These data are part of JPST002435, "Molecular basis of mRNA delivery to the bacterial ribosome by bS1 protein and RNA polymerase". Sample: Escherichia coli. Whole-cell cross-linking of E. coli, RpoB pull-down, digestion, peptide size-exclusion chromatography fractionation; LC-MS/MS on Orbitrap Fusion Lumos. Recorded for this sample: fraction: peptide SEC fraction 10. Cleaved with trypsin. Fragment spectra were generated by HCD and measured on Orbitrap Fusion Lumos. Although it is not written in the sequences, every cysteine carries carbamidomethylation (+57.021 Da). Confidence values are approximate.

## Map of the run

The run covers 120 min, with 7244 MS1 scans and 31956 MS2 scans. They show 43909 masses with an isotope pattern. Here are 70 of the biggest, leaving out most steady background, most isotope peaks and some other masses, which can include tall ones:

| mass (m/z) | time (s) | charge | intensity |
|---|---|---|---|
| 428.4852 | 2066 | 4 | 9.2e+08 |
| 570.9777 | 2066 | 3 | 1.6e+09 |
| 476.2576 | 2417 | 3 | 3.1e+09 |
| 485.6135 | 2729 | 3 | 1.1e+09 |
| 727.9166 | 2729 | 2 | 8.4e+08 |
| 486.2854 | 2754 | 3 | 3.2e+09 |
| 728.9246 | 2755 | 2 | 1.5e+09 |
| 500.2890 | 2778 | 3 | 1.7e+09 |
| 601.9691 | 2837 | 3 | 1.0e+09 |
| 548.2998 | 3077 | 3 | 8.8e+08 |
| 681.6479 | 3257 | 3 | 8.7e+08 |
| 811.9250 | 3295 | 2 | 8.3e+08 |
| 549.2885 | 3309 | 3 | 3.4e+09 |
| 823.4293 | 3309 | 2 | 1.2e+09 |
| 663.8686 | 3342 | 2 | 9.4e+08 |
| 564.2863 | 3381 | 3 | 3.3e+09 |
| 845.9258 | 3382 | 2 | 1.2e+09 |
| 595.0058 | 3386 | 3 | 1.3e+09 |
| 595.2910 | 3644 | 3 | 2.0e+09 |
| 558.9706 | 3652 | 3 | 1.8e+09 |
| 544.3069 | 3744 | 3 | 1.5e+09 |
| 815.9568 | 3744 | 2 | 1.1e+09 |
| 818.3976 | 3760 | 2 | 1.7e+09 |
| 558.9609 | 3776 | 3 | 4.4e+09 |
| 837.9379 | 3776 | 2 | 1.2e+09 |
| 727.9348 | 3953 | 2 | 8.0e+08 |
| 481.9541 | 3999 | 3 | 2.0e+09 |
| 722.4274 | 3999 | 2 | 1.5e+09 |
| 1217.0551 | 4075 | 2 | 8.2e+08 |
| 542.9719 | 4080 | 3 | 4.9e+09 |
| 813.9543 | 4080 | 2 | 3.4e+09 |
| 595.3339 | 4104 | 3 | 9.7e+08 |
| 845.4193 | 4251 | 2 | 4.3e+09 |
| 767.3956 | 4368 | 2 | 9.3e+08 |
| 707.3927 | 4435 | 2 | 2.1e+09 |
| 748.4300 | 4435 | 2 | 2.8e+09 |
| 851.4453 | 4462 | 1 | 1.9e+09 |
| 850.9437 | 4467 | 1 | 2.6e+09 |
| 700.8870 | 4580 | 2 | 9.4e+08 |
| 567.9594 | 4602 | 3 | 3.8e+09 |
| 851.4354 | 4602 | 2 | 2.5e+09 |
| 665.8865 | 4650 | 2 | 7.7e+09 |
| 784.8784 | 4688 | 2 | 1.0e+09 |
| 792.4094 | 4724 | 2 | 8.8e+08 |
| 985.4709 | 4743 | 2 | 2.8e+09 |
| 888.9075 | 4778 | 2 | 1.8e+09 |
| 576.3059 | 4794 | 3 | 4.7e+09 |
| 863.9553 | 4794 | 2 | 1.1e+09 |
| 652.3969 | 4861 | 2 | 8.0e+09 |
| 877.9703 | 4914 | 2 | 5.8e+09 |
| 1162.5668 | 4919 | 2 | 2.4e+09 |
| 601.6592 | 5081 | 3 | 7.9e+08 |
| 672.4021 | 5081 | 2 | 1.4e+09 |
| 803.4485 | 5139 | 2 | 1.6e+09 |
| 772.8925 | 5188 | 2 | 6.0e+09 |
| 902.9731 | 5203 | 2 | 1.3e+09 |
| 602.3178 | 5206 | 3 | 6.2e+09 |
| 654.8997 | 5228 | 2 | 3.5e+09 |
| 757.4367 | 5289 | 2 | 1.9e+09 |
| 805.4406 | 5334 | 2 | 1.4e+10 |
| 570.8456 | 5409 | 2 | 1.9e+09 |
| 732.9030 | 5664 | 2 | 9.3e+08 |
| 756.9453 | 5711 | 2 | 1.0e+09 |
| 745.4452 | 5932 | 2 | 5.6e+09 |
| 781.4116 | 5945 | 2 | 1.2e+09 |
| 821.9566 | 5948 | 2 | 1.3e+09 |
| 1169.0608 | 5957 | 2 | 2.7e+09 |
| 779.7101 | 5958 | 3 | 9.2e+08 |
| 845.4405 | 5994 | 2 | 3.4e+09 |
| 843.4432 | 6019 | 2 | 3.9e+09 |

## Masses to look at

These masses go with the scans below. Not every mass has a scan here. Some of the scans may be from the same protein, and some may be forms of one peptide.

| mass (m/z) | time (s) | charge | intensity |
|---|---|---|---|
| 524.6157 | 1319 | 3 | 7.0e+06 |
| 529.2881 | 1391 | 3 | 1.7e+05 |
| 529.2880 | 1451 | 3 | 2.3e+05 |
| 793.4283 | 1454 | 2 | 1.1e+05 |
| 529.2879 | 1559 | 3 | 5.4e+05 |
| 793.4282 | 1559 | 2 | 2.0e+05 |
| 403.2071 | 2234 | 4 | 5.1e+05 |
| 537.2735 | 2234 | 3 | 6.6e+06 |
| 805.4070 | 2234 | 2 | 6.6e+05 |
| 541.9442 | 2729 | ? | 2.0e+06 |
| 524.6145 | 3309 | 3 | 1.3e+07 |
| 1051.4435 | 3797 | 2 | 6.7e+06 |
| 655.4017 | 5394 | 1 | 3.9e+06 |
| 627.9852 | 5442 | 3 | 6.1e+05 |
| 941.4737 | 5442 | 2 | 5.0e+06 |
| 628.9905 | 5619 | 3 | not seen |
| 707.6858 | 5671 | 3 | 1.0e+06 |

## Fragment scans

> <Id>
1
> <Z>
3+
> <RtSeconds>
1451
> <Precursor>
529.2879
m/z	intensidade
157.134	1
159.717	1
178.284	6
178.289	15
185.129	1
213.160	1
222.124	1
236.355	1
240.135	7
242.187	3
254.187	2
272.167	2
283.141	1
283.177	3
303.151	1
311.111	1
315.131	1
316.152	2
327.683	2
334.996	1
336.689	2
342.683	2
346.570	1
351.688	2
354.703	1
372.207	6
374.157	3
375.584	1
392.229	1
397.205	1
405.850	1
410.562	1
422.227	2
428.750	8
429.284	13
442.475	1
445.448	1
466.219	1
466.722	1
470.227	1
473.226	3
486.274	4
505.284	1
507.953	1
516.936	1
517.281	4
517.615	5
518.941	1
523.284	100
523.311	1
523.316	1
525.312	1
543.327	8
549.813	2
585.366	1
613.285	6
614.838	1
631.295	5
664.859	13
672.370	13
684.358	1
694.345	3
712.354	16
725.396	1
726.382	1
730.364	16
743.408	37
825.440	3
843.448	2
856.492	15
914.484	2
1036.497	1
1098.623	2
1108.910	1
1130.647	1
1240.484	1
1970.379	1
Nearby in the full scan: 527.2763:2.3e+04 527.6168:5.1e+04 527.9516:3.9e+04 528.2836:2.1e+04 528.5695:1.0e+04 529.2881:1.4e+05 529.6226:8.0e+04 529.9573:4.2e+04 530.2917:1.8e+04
Possible sequences: {"EKTEE[Methyl]VIAENPGKK": "90%"}
From: 6-phosphogluconate dehydrogenase, decarboxylating (gnd, P00350)
Annotation:
- prec-H2O(3+), 523.284
- y7, 743.408
- b6, 730.364
- b6-H2O, 712.354
- y8, 856.492
- y6, 672.370
- y12(2+), 664.859
- y4, 429.284
- y5, 543.327
- y8(2+), 428.750
- b2-H2O, 240.135
- b5-H2O, 613.285
- y7(2+), 372.207
- b5, 631.295
- y13(3+), 486.274
- int(PGK), 283.177
- int(TEE[Methyl]), 374.157
- int(TEE[Methyl]V), 473.226
- b7-H2O, 825.440
- b7, 843.448
- b7(2+), 422.227
- y5(2+), 272.167
- y6(2+), 336.689
- b5(2+), 316.152
- y6-H2O(2+), 327.683
- b8, 914.484
- y10(2+), 549.813
- y10, 1098.623
- int(AEN), 315.131
- y7-NH3, 726.382
- int(IA-CO), 157.134
- y7-H2O, 725.396
- b4-H2O, 470.227
- int(VI), 213.160
- int(IA), 185.129

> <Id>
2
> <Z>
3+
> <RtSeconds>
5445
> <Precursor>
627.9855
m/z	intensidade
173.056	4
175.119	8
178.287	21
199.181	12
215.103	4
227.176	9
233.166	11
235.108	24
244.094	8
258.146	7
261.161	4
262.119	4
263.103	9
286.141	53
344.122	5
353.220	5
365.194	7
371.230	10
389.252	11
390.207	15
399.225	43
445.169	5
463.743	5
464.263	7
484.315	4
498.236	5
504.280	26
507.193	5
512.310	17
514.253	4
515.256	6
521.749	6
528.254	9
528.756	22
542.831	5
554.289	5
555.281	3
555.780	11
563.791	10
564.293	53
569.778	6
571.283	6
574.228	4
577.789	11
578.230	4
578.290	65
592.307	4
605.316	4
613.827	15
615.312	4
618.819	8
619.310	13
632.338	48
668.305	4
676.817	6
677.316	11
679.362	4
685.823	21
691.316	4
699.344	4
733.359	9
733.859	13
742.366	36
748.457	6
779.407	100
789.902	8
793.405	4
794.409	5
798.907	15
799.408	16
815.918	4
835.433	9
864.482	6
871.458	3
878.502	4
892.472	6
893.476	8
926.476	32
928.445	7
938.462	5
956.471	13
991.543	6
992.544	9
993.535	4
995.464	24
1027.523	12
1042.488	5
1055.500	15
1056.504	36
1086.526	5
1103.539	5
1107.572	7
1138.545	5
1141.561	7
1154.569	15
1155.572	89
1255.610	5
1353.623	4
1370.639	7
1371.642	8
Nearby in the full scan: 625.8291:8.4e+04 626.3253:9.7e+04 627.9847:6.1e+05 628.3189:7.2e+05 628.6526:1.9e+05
Possible sequences: {"GDIIIDGGNTFFQDTIR": "99%"}
From: 6-phosphogluconate dehydrogenase, decarboxylating (gnd, P00350)
Annotation:
- y6, 779.407
- b3, 286.141
- y5, 632.338
- b4, 399.225
- y13(2+), 742.366
- y7, 926.476
- y4, 504.280
- y12(2+), 685.823
- b5, 512.310
- y14(2+) 13C, 799.408
- y6(2+), 390.207
- y14(2+), 798.907
- b10, 956.471
- y11-H2O(2+), 619.310
- y13-H2O(2+) 13C, 733.859
- y8, 1027.523
- int(II-CO), 199.181
- y12-NH3(2+), 677.316
- y3, 389.252
- a4, 371.230
- int(II), 227.176
- y13-H2O(2+), 733.359
- int(QD), 244.094
- y12 13C, 1371.642
- y1, 175.119
- y14-H2O(2+), 789.902
- y12, 1370.639
- a3, 258.146
- y9, 1141.561
- y12-H2O(2+), 676.817
- y9(2+), 571.283
- b11, 1103.539
- int(DGGN), 344.122
- b10-H2O, 938.462
- y7(2+), 463.743
- y11, 1255.610
- b2, 173.056
- a5, 484.315
- y12-NH3, 1353.623
- y5-NH3, 615.312

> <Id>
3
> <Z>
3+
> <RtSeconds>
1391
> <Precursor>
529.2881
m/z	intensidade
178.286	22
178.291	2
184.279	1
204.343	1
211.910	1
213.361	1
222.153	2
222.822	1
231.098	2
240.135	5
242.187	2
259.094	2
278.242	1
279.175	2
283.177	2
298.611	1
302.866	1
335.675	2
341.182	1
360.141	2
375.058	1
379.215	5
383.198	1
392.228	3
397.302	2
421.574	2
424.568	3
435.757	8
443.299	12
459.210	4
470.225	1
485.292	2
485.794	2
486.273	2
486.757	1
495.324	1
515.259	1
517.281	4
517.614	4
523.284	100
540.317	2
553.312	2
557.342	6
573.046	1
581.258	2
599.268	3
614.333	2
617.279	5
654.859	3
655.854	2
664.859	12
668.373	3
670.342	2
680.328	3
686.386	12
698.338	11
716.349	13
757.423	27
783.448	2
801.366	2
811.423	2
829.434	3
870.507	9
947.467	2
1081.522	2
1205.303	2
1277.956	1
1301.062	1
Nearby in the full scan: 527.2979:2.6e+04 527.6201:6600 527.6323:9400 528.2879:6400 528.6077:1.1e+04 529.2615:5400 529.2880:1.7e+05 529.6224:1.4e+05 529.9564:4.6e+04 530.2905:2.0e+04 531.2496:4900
Possible sequences: {"EKTEEVIAENPGK[Methyl]K": "80%", "EKTEEVIAENPGKK[Methyl]": "5%"}
Same sequence; the site is what is uncertain.
From: 6-phosphogluconate dehydrogenase, decarboxylating (gnd, P00350)
Annotation (first sequence):
- prec-H2O(3+), 523.284
- y7, 757.423
- b6, 716.349
- y6, 686.386
- y12(2+), 664.859
- y4, 443.299
- b6-H2O, 698.338
- y8, 870.507
- y8(2+), 435.757
- y5, 557.342
- b2-H2O, 240.135
- y7(2+), 379.215
- b5, 617.279
- int(TEEV), 459.210
- b7, 829.434
- y6-H2O, 668.373
- b5-H2O, 599.268
- y13(3+), 486.273
- y5(2+), 279.175
- y11(2+), 614.333
- int(TEE), 360.141
- b7-H2O, 811.423
- y12-H2O(2+), 655.854
- y4(2+), 222.153
- y9(2+) 13C, 485.794
- int(EE), 259.094
- y5-NH3, 540.317
- int(TE), 231.098
- y9(2+), 485.292
- b9(2+), 515.259
- b3-H2O, 341.182
- b4-H2O, 470.225

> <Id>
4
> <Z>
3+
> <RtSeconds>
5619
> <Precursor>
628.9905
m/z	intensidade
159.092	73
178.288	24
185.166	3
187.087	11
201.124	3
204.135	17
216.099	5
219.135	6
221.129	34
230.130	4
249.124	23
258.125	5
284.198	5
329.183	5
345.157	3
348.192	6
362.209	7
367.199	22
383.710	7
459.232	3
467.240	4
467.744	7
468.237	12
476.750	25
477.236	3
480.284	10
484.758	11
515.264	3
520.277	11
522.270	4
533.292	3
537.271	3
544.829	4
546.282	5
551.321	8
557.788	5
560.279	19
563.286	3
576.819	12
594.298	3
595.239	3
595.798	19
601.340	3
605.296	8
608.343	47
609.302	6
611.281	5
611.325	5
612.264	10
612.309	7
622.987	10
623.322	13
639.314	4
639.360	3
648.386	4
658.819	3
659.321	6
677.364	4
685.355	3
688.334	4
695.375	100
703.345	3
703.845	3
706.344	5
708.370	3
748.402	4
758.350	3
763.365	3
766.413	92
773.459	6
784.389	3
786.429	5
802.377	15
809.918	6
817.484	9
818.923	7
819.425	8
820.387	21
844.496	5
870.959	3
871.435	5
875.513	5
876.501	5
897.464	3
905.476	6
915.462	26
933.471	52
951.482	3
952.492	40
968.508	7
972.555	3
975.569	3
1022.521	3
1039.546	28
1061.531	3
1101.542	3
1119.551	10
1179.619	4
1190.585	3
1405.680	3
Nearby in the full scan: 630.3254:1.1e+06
Possible sequences: {"TFLDQTGGLWASGALYGK": "99%"}
From: NAD(P)H dehydrogenase (quinone) (wrbA, P0A8G6) (or a close relative)
Annotation:
- y7, 695.375
- y8, 766.413
- Imm-W, 159.092
- b9, 933.471
- y6, 608.343
- y9, 952.492
- a2, 221.129
- b9-H2O, 915.462
- y9(2+), 476.750
- b2, 249.124
- y3, 367.199
- b8, 820.387
- y2, 204.135
- b8-H2O, 802.377
- prec-H2O(3+) 13C, 623.322
- y9-NH3(2+), 468.237
- prec-H2O(3+), 622.987
- y4, 480.284
- b10, 1119.551
- y16(2+) 13C, 819.425
- b5, 605.296
- y5, 551.321
- y16(2+), 818.923
- y8(2+), 383.710
- b3, 362.209
- y9-H2O(2+), 467.744
- y16-H2O(2+), 809.918
- y7(2+), 348.192
- a9, 905.476
- y16(3+), 546.282
- int(WA), 258.125
- b6, 706.344
- int(TGGL), 329.183
- int(TGG), 216.099
- y12, 1179.619
- b6-H2O, 688.334
- y8-H2O, 748.402
- int(WA-CO), 230.130
- y7-H2O, 677.364
- b10-H2O, 1101.542
- b11, 1190.585
- int(WAS), 345.157
- b4, 477.236
- y10(2+), 533.292
- b14, 1405.680
- b7, 763.365
Apparently also in the isolation window: RQPVASFEQALDWLVK, charge 3, m/z 629.68; its peaks: b6 639.360, y6 773.459, b7 786.429, y7 844.496, y8 972.555

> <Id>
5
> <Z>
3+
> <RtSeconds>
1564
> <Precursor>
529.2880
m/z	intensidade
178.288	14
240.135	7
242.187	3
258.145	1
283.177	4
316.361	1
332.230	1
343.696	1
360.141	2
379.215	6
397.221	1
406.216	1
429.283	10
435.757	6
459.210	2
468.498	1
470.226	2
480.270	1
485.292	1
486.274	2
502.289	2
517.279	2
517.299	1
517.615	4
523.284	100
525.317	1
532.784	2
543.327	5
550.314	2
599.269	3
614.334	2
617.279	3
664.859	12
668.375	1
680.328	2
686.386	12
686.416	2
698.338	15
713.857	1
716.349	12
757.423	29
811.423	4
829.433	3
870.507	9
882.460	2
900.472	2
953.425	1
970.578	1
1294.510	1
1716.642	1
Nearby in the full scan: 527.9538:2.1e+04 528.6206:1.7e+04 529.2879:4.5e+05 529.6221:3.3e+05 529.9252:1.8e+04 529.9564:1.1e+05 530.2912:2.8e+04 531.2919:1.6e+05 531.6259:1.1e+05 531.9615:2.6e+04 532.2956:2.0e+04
The same precursor as scan 1, but 2 min later. A modification may sit on another residue here, which would move the fragments between the two sites. Recurring here: scan 1's y4, y5, y12(2+) and y13(3+).
Possible sequences: {"EKTEEVIAE[Methyl]NPGKK": "90%"}
From: 6-phosphogluconate dehydrogenase, decarboxylating (gnd, P00350)
Annotation:
- prec-H2O(3+), 523.284
- y7, 757.423
- b6-H2O, 698.338
- b6, 716.349
- y12(2+), 664.859
- y6, 686.386
- y4, 429.283
- y8, 870.507
- b2-H2O, 240.135
- y7(2+), 379.215
- y8(2+), 435.757
- y5, 543.327
- int(PGK), 283.177
- b7-H2O, 811.423
- b5, 617.279
- b7, 829.433
- b5-H2O, 599.269
- b8, 900.472
- int(TEEV), 459.210
- y13(3+), 486.274
- y11(2+), 614.334
- int(TEE), 360.141
- b8-H2O, 882.460
- b4-H2O, 470.226
- y6(2+), 343.696
- b2, 258.145
- y9(2+), 485.292
- b7-H2O(2+), 406.216
- int(NPGK), 397.221
- y6-H2O, 668.375
- y3, 332.230

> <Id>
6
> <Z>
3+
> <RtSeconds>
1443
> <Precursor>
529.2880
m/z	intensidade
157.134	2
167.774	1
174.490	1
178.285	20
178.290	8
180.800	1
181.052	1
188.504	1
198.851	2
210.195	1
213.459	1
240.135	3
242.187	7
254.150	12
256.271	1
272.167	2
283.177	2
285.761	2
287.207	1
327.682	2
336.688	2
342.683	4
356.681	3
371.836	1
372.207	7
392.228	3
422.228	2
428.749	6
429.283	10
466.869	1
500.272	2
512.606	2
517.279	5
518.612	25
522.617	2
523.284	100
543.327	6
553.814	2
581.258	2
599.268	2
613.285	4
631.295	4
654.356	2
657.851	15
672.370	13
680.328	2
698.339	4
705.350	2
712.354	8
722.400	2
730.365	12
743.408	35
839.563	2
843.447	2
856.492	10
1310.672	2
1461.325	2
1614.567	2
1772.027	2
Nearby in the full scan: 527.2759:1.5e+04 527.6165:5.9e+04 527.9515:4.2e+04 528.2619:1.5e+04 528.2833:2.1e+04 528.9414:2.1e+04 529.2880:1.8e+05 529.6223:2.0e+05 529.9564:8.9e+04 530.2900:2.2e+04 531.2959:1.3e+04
The same precursor as scan 1 and at about the same time. A modification may sit on another residue here, which would move the fragments between the two sites. The peaks in common include scan 1's y5, y5(2+), y6, y6(2+), y7, y7(2+), y8 and y8(2+).
Possible sequences: {"E[Methyl]KTEEVIAENPGKK": "60%", "EK[Methyl]TEEVIAENPGKK": "15%", "EKTE[Methyl]EVIAENPGKK": "5%", "EKTEE[Methyl]VIAENPGKK": "5%"}
Same sequence; the site is what is uncertain.
From: 6-phosphogluconate dehydrogenase, decarboxylating (gnd, P00350)
Annotation (first sequence):
- prec-H2O(3+), 523.284
- y7, 743.408
- y12(2+), 657.851
- y6, 672.370
- b6, 730.365
- b2-H2O, 254.150
- y8, 856.492
- y4, 429.283
- b6-H2O, 712.354
- y7(2+), 372.207
- y5, 543.327
- y8(2+), 428.749
- b5, 631.295
- b5-H2O, 613.285
- b6-H2O(2+), 356.681
- b7, 843.447
- y6(2+), 336.688
- int(PGK), 283.177
- y5(2+), 272.167
- y6-H2O(2+), 327.682
- y6-H2O, 654.356
- b7(2+), 422.228

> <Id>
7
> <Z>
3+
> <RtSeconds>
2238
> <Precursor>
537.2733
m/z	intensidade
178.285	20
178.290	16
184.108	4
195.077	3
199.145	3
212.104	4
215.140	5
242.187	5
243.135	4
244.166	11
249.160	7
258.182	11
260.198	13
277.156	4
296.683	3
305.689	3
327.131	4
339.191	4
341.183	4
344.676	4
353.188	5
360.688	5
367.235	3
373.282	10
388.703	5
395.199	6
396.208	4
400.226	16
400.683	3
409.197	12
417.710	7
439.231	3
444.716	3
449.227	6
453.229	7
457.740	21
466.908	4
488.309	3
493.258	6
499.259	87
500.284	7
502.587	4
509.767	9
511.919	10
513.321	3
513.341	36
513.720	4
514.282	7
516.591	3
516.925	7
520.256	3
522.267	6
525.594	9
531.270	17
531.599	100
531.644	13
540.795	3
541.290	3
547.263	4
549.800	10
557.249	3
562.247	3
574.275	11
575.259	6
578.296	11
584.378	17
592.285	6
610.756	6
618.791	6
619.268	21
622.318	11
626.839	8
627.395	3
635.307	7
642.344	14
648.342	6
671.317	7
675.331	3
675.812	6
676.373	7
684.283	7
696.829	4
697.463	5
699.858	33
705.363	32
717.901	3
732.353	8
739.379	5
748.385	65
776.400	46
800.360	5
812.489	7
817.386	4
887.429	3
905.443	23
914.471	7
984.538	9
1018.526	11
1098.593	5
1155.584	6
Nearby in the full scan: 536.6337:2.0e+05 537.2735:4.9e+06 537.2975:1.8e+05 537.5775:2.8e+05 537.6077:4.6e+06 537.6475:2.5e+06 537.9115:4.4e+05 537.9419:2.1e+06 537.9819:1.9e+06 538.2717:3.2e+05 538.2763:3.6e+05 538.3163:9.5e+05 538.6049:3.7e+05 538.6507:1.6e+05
Possible sequences: {"NPDKHLEAGCDLLK": "99%"}
From: Beta sliding clamp (dnaN, P0A990)
Annotation:
- prec-NH3(3+), 531.599
- y13(3+), 499.259
- y13(2+), 748.385
- y7, 776.400
- y12(2+), 699.858
- b8, 905.443
- b11(2+), 619.268
- prec-H2O(3+), 531.270
- y11(2+), 642.344
- y2, 260.198
- b7-NH3(2+), 409.197
- y10(2+), 578.296
- y9, 1018.526
- b5-H2O, 574.275
- y3, 373.282
- y9(2+), 509.767
- b13(2+), 732.353
- b8(2+), 453.229
- b7(2+), 417.710
- b11-NH3(2+), 610.756
- y10, 1155.584
- b5-NH3, 575.259
- y5, 648.342
- b12(2+), 675.812
- b5, 592.285
- b6(2+), 353.188
- y13-H2O(2+), 739.379
- y7(2+), 388.703
- y2-H2O, 242.187
- int(LE-CO), 215.140
- b3, 327.131
- b7-NH3, 817.386
- y12(3+), 466.908
- a2, 184.108
- b6-NH3(2+), 344.676
- b2, 212.104
- int(LE), 243.135
- int(PDK), 341.183
- b8-NH3(2+), 444.716
- y4, 488.309
- b2-NH3, 195.077

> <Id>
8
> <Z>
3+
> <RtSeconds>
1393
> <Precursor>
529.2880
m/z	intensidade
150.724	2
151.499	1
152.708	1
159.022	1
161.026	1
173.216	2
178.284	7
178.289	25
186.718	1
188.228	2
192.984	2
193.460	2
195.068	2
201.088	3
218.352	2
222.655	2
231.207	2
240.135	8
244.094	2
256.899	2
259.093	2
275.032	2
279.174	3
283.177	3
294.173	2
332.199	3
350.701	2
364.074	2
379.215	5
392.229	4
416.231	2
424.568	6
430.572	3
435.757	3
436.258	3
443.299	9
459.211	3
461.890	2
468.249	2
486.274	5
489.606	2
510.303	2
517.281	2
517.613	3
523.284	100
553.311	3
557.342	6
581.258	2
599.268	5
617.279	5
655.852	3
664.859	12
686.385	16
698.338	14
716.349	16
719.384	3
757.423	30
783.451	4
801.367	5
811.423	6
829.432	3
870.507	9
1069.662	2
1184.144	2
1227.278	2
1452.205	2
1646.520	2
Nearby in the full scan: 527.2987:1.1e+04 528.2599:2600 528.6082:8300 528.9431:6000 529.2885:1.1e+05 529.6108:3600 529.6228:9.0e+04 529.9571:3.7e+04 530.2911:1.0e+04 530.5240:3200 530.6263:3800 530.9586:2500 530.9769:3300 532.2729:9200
The same precursor as scan 5, but 3 min earlier. A modification may sit on another residue here, which would move the fragments between the two sites. Shared peaks include that scan's b7, y6, y7, y7(2+), y8, y8(2+), y12(2+) and y13(3+).
Possible sequences: {"EKTEEVIAENPGK[Methyl]K": "80%", "EKTEEVIAENPGKK[Methyl]": "5%"}
Same sequence; the site is what is uncertain.
From: 6-phosphogluconate dehydrogenase, decarboxylating (gnd, P00350)
Annotation (first sequence):
- prec-H2O(3+), 523.284
- y7, 757.423
- y6, 686.385
- b6, 716.349
- b6-H2O, 698.338
- y12(2+), 664.859
- y4, 443.299
- y8, 870.507
- b2-H2O, 240.135
- y5, 557.342
- b7-H2O, 811.423
- y13(3+), 486.274
- b5-H2O, 599.268
- b5, 617.279
- y7(2+), 379.215
- y8(2+) 13C, 436.258
- int(TEEV), 459.211
- y8(2+), 435.757
- b7, 829.432
- int(AE), 201.088
- y12-H2O(2+), 655.852
- y5(2+), 279.174
- int(EE), 259.093
- int(EN), 244.094

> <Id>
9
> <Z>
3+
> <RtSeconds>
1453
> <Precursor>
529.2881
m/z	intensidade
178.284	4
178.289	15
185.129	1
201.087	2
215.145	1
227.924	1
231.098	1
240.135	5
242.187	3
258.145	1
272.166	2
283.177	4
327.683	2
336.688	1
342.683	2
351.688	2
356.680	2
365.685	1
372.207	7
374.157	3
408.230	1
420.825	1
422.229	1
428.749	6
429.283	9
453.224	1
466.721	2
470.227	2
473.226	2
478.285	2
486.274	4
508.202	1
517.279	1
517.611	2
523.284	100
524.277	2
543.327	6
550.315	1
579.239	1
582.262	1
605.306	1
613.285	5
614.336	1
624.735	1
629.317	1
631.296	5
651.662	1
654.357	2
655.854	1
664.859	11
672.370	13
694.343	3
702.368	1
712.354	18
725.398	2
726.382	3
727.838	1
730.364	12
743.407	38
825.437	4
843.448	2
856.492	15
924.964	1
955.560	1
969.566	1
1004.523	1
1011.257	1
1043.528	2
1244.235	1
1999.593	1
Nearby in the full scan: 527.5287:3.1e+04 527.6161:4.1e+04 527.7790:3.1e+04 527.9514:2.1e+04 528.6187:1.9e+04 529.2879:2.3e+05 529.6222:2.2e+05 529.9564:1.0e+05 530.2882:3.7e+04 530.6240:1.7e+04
The same precursor as scan 5, but 2 min earlier. A modification may sit on another residue here, which would move the fragments between the two sites. Recurring here: that scan's b2, y4, y5, y11(2+), y12(2+) and y13(3+).
Possible sequences: {"EKTEE[Methyl]VIAENPGKK": "85%", "EKTE[Methyl]EVIAENPGKK": "5%"}
Same sequence; the site is what is uncertain.
From: 6-phosphogluconate dehydrogenase, decarboxylating (gnd, P00350)
Annotation (first sequence):
- prec-H2O(3+), 523.284
- y7, 743.407
- b6-H2O, 712.354
- y8, 856.492
- y6, 672.370
- b6, 730.364
- y12(2+), 664.859
- y4, 429.283
- y7(2+), 372.207
- y8(2+), 428.749
- y5, 543.327
- b5-H2O, 613.285
- b5, 631.296
- b2-H2O, 240.135
- b7-H2O, 825.437
- y13(3+), 486.274
- int(PGK), 283.177
- int(TEE[Methyl]), 374.157
- y7-NH3, 726.382
- y9(2+), 478.285
- y6-H2O(2+), 327.683
- y6-H2O, 654.357
- b6-H2O(2+), 356.680
- y5(2+), 272.166
- b9, 1043.528
- b7, 843.448
- int(TEE[Methyl]V), 473.226
- y7-H2O, 725.398
- b4-H2O, 470.227
- int(AE), 201.087
- y9, 955.560
- b7(2+), 422.229
- y6(2+), 336.688
- b6(2+), 365.685
- int(TE), 231.098
- a6, 702.368
- int(IA), 185.129
- y11(2+), 614.336
- y4(2+), 215.145
- y12-H2O(2+), 655.854
- b2, 258.145

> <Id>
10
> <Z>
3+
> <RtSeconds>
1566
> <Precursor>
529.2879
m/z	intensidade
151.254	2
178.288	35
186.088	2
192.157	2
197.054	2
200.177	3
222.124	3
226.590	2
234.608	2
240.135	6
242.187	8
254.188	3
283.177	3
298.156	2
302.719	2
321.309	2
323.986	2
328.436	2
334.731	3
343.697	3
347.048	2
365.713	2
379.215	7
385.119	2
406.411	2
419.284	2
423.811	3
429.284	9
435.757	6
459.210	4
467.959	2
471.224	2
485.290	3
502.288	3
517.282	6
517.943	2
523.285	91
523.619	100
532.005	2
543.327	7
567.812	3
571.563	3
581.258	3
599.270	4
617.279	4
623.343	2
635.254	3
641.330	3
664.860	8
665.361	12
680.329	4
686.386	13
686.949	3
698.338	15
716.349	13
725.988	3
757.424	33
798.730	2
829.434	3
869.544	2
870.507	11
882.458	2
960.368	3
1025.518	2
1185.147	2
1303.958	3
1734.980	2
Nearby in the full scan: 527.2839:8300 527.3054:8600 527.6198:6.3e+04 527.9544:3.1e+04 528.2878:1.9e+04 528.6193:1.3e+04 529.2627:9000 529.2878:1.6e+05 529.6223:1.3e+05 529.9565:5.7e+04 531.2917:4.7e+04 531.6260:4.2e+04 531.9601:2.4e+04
The same precursor as scan 1, but 2 min later. A modification may sit on another residue here, which would move the fragments between the two sites. Recurring here: scan 1's y4, y5 and y12(2+).
Possible sequences: {"EKTEEVIAE[Methyl]NPGKK": "90%"}
From: 6-phosphogluconate dehydrogenase, decarboxylating (gnd, P00350)
Annotation:
- prec-H2O(3+) 13C, 523.619
- prec-H2O(3+), 523.285
- y7, 757.424
- b6-H2O, 698.338
- b6, 716.349
- y6, 686.386
- y12(2+) 13C, 665.361
- y8, 870.507
- y4, 429.284
- y12(2+), 664.860
- y7(2+), 379.215
- y5, 543.327
- b2-H2O, 240.135
- y8(2+), 435.757
- b5, 617.279
- b5-H2O, 599.270
- int(TEEV), 459.210
- b7, 829.434
- int(PGK), 283.177
- y6(2+), 343.697
- y9(2+), 485.290
- b8-H2O, 882.458
- b9-H2O, 1025.518

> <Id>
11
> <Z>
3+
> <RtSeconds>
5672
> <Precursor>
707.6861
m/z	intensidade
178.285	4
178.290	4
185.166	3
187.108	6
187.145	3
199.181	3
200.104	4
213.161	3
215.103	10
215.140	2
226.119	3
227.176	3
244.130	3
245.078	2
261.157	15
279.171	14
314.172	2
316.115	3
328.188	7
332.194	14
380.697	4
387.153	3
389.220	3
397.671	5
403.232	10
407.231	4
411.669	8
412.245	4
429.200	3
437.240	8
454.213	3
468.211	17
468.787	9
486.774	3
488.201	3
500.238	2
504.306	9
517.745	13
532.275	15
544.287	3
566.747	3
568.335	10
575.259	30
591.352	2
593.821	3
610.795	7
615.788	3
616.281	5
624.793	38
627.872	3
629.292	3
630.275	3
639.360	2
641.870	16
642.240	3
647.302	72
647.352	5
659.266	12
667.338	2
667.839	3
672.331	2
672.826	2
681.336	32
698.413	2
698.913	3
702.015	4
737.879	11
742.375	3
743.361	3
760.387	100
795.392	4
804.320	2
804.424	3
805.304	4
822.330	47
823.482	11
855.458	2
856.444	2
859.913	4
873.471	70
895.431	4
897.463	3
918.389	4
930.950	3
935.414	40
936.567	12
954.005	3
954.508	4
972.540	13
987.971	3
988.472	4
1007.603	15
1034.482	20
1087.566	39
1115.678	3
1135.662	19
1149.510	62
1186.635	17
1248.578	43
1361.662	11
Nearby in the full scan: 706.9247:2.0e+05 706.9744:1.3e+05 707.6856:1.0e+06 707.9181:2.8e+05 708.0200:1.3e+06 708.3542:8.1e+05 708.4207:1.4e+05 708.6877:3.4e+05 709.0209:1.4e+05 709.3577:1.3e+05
Possible sequences: {"KDEDGNYLVDVILDEAANK": "99%"}
From: 6-phosphogluconate dehydrogenase, decarboxylating (gnd, P00350)
Annotation:
- y7, 760.387
- y6, 647.302
- y8, 873.471
- b10, 1149.510
- b7, 822.330
- b11, 1248.578
- b8, 935.414
- y10, 1087.566
- b11(2+), 624.793
- b12(2+), 681.336
- b10(2+), 575.259
- b9, 1034.482
- b8(2+), 468.211
- y11, 1186.635
- y2, 261.157
- y5, 532.275
- y3, 332.194
- y9, 972.540
- b9(2+), 517.745
- b6, 659.266
- b13(2+), 737.879
- b12, 1361.662
- y4, 403.232
- int(VD), 215.103
- y8(2+), 437.240
- b7(2+), 411.669
- int(LVD), 328.188
- int(VD-CO), 187.108
- b11-NH3(2+), 616.281
- b15(2+), 859.913
- b16(2+), 895.431
- b7-NH3, 805.304
- b14(2+), 795.392
- y7(2+), 380.697
- prec-NH3(3+), 702.015
- b8-NH3, 918.389
- y18-NH3(2+), 988.472
- int(IL), 227.176
- int(LV), 213.161
- b2, 244.130
- int(DEAA), 387.153
- y7-H2O, 742.375
- b6-NH3, 642.240
- int(LDEA), 429.200
- y9(2+), 486.774
- int(LV-CO), 185.166
- b10-NH3(2+), 566.747
- int(IL-CO), 199.181
- y7-NH3, 743.361
- y11(2+), 593.821
- y6-H2O, 629.292
- int(DEA), 316.115
- b11-H2O(2+), 615.788
- b17(2+), 930.950
- y10(2+), 544.287
- b4, 488.201
- y6-NH3, 630.275
- b2-H2O, 226.119
- b18(2+), 987.971
- int(VDV), 314.172
- b12-NH3(2+), 672.826
- y8-NH3, 856.444
- b12-H2O(2+), 672.331
- int(DE), 245.078
- b7-H2O, 804.320
- y8-H2O, 855.458

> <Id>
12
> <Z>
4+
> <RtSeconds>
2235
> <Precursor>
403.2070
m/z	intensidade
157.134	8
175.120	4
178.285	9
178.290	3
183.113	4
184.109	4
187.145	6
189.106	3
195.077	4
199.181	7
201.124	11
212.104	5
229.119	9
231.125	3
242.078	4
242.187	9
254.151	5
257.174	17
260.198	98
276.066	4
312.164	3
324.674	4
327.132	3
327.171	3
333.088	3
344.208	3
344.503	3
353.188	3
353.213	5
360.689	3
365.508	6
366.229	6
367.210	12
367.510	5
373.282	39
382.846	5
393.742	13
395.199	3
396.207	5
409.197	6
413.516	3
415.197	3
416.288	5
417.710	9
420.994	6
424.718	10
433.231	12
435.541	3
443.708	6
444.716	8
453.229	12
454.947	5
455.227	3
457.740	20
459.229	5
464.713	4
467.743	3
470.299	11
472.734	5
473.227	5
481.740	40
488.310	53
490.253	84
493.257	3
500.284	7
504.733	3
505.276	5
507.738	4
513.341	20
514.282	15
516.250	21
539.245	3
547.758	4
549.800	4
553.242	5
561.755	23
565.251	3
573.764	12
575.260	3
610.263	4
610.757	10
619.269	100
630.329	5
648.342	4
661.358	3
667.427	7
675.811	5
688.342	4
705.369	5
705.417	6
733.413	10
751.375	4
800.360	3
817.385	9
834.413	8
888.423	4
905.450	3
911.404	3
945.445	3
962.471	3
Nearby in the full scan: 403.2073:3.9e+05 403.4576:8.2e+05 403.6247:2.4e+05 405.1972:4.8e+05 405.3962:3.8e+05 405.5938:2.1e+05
The same neutral mass as scan 7, at another charge and at about the same time. Recurring here: that scan's b8, b8(2+), b11(2+), b12(2+), y2, y3, y4 and y5.
Possible sequences: {"NPDKHLEAGCDLLK": "99%"}
From: Beta sliding clamp (dnaN, P0A990)
Annotation:
- b11(2+), 619.269
- y2, 260.198
- y4, 488.310
- b9(2+), 481.740
- y3, 373.282
- b10(2+), 561.755
- b8(2+), 453.229
- int(DL-CO), 201.124
- y4-H2O, 470.299
- b11-NH3(2+), 610.757
- y2-H2O, 242.187
- b7-NH3, 817.385
- int(DL), 229.119
- b7(2+), 417.710
- b8-NH3(2+), 444.716
- b7, 834.413
- y3(2+), 187.145
- b7-NH3(2+), 409.197
- b6, 705.369
- b10-NH3(2+), 553.242
- b9-NH3(2+), 473.227
- b12(2+), 675.811
- b2, 212.104
- y5-H2O, 630.329
- b9-H2O(2+), 472.734
- b11-H2O(2+), 610.263
- int(CD), 276.066
- a2, 184.109
- y5, 648.342
- y5(2+), 324.674
- b2-NH3, 195.077
- b8-NH3, 888.423
- b6-NH3, 688.342
- b3, 327.132
- b6(2+), 353.188
- b5-NH3, 575.260
- int(GCD), 333.088
- b9-NH3, 945.445
- b4, 455.227
- b9, 962.471
- b8, 905.450

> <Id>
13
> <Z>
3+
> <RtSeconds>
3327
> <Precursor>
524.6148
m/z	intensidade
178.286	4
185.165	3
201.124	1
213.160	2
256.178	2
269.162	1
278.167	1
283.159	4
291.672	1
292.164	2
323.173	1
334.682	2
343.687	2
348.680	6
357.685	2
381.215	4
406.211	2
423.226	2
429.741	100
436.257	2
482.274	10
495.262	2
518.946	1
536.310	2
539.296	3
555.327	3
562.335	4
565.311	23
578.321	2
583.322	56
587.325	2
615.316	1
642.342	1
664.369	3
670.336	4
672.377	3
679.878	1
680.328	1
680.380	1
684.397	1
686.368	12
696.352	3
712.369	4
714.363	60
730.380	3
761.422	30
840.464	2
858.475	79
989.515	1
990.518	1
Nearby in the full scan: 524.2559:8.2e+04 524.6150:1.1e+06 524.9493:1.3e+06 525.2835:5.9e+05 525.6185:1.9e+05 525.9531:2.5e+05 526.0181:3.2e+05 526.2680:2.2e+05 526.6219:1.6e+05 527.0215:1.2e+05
Possible sequences: {"RVPETMPPQLFEK": "99%"}
From: NAD(P)H dehydrogenase (quinone) (wrbA, P0A8G6)
Annotation:
- y7(2+), 429.741
- y7, 858.475
- b6, 714.363
- b5, 583.322
- y6, 761.422
- b5-H2O, 565.311
- a6, 686.368
- b4, 482.274
- b6-H2O(2+), 348.680
- y6(2+), 381.215
- int(PPQLFE), 712.369
- b5-H2O(2+), 283.159
- a5, 555.327
- b6-H2O, 696.352
- y5, 664.369
- b5(2+), 292.164
- b2, 256.178
- b6(2+), 357.685
- y8(2+), 495.262
- y7-H2O, 840.464
- y4, 536.310
- b7(2+), 406.211
- y3, 423.226
- int(PPQL), 436.257
- int(PQLFE), 615.316
- int(PPQ), 323.173
- y8 13C, 990.518
- y8, 989.515

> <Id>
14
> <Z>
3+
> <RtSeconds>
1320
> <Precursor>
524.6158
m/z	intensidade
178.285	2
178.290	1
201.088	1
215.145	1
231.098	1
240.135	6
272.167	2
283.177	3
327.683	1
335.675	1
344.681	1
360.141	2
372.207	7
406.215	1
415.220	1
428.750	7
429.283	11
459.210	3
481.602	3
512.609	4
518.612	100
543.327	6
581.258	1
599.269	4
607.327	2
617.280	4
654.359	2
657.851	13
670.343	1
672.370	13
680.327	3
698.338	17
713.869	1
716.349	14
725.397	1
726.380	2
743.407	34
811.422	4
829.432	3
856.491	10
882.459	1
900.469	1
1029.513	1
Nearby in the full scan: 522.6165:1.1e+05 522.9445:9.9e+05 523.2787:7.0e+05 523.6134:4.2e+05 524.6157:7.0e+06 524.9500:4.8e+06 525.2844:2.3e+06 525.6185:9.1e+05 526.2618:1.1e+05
Against scan 1, this peptide measures about 14.02 Da lighter. The peaks in common include that scan's y4, y5, y5(2+), y6, y7, y7(2+), y8 and y8(2+). Moved by the same mass, divided by the ion's charge: scan 1's b5 to 617.280, b6 to 716.349, b7 to 829.432, b7(2+) to 415.220, b8 to 900.469.
Possible sequences: {"EKTEEVIAENPGKK": "99%"}
From: 6-phosphogluconate dehydrogenase, decarboxylating (gnd, P00350)
Annotation:
- prec-H2O(3+), 518.612
- y7, 743.407
- b6-H2O, 698.338
- b6, 716.349
- y6, 672.370
- y12(2+), 657.851
- y4, 429.283
- y8, 856.491
- y7(2+), 372.207
- y8(2+), 428.750
- y5, 543.327
- b2-H2O, 240.135
- b7-H2O, 811.422
- b5-H2O, 599.269
- b5, 617.280
- y13(3+), 481.602
- int(PGK), 283.177
- b7, 829.432
- int(TEEV), 459.210
- y7-NH3, 726.380
- y11(2+), 607.327
- int(TEE), 360.141
- y5(2+), 272.167
- y6-H2O, 654.359
- b8, 900.469
- int(TE), 231.098
- int(AE), 201.088
- y4(2+), 215.145
- b7-H2O(2+), 406.215
- b8-H2O, 882.459
- b9, 1029.513
- b7(2+), 415.220
- y6-H2O(2+), 327.683
- y7-H2O, 725.397

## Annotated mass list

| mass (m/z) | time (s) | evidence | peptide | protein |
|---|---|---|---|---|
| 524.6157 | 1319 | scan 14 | EKTEEVIAENPGKK | gnd |
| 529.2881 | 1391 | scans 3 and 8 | EKTEEVIAENPGK[Methyl]K (site uncertain) | gnd |
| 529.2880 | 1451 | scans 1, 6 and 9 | EKTEE[Methyl]VIAENPGKK | gnd |
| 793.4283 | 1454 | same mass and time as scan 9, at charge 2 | EKTEE[Methyl]VIAENPGKK (site uncertain) | gnd |
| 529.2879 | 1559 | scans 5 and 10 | EKTEEVIAE[Methyl]NPGKK | gnd |
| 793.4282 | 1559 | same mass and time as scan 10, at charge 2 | EKTEEVIAE[Methyl]NPGKK | gnd |
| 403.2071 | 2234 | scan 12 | NPDKHLEAGCDLLK | dnaN |
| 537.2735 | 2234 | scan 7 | NPDKHLEAGCDLLK | dnaN |
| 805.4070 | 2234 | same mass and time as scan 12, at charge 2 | NPDKHLEAGCDLLK | dnaN |
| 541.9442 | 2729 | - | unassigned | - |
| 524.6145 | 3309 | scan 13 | RVPETMPPQLFEK | wrbA |
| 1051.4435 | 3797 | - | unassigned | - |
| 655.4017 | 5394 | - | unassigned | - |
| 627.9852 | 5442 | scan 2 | GDIIIDGGNTFFQDTIR | gnd |
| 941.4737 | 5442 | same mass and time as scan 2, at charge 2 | GDIIIDGGNTFFQDTIR | gnd |
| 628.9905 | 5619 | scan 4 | TFLDQTGGLWASGALYGK | wrbA (or a close relative) |
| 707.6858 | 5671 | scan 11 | KDEDGNYLVDVILDEAANK | gnd |

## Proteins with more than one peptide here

- Scans 1, 2, 3, 5, 6, 8, 9, 10, 11 and 14: 3 peptides of 6-phosphogluconate dehydrogenase, decarboxylating (gnd, P00350). These scans cover residues 37-50, 94-110 and 242-260 of its 468 residues.
- Scans 4 and 13: 2 peptides of NAD(P)H dehydrogenase (quinone) (wrbA, P0A8G6). These scans cover residues 38-50 and 89-106 of its 198 residues. 1 of the peptides could also come from a close relative.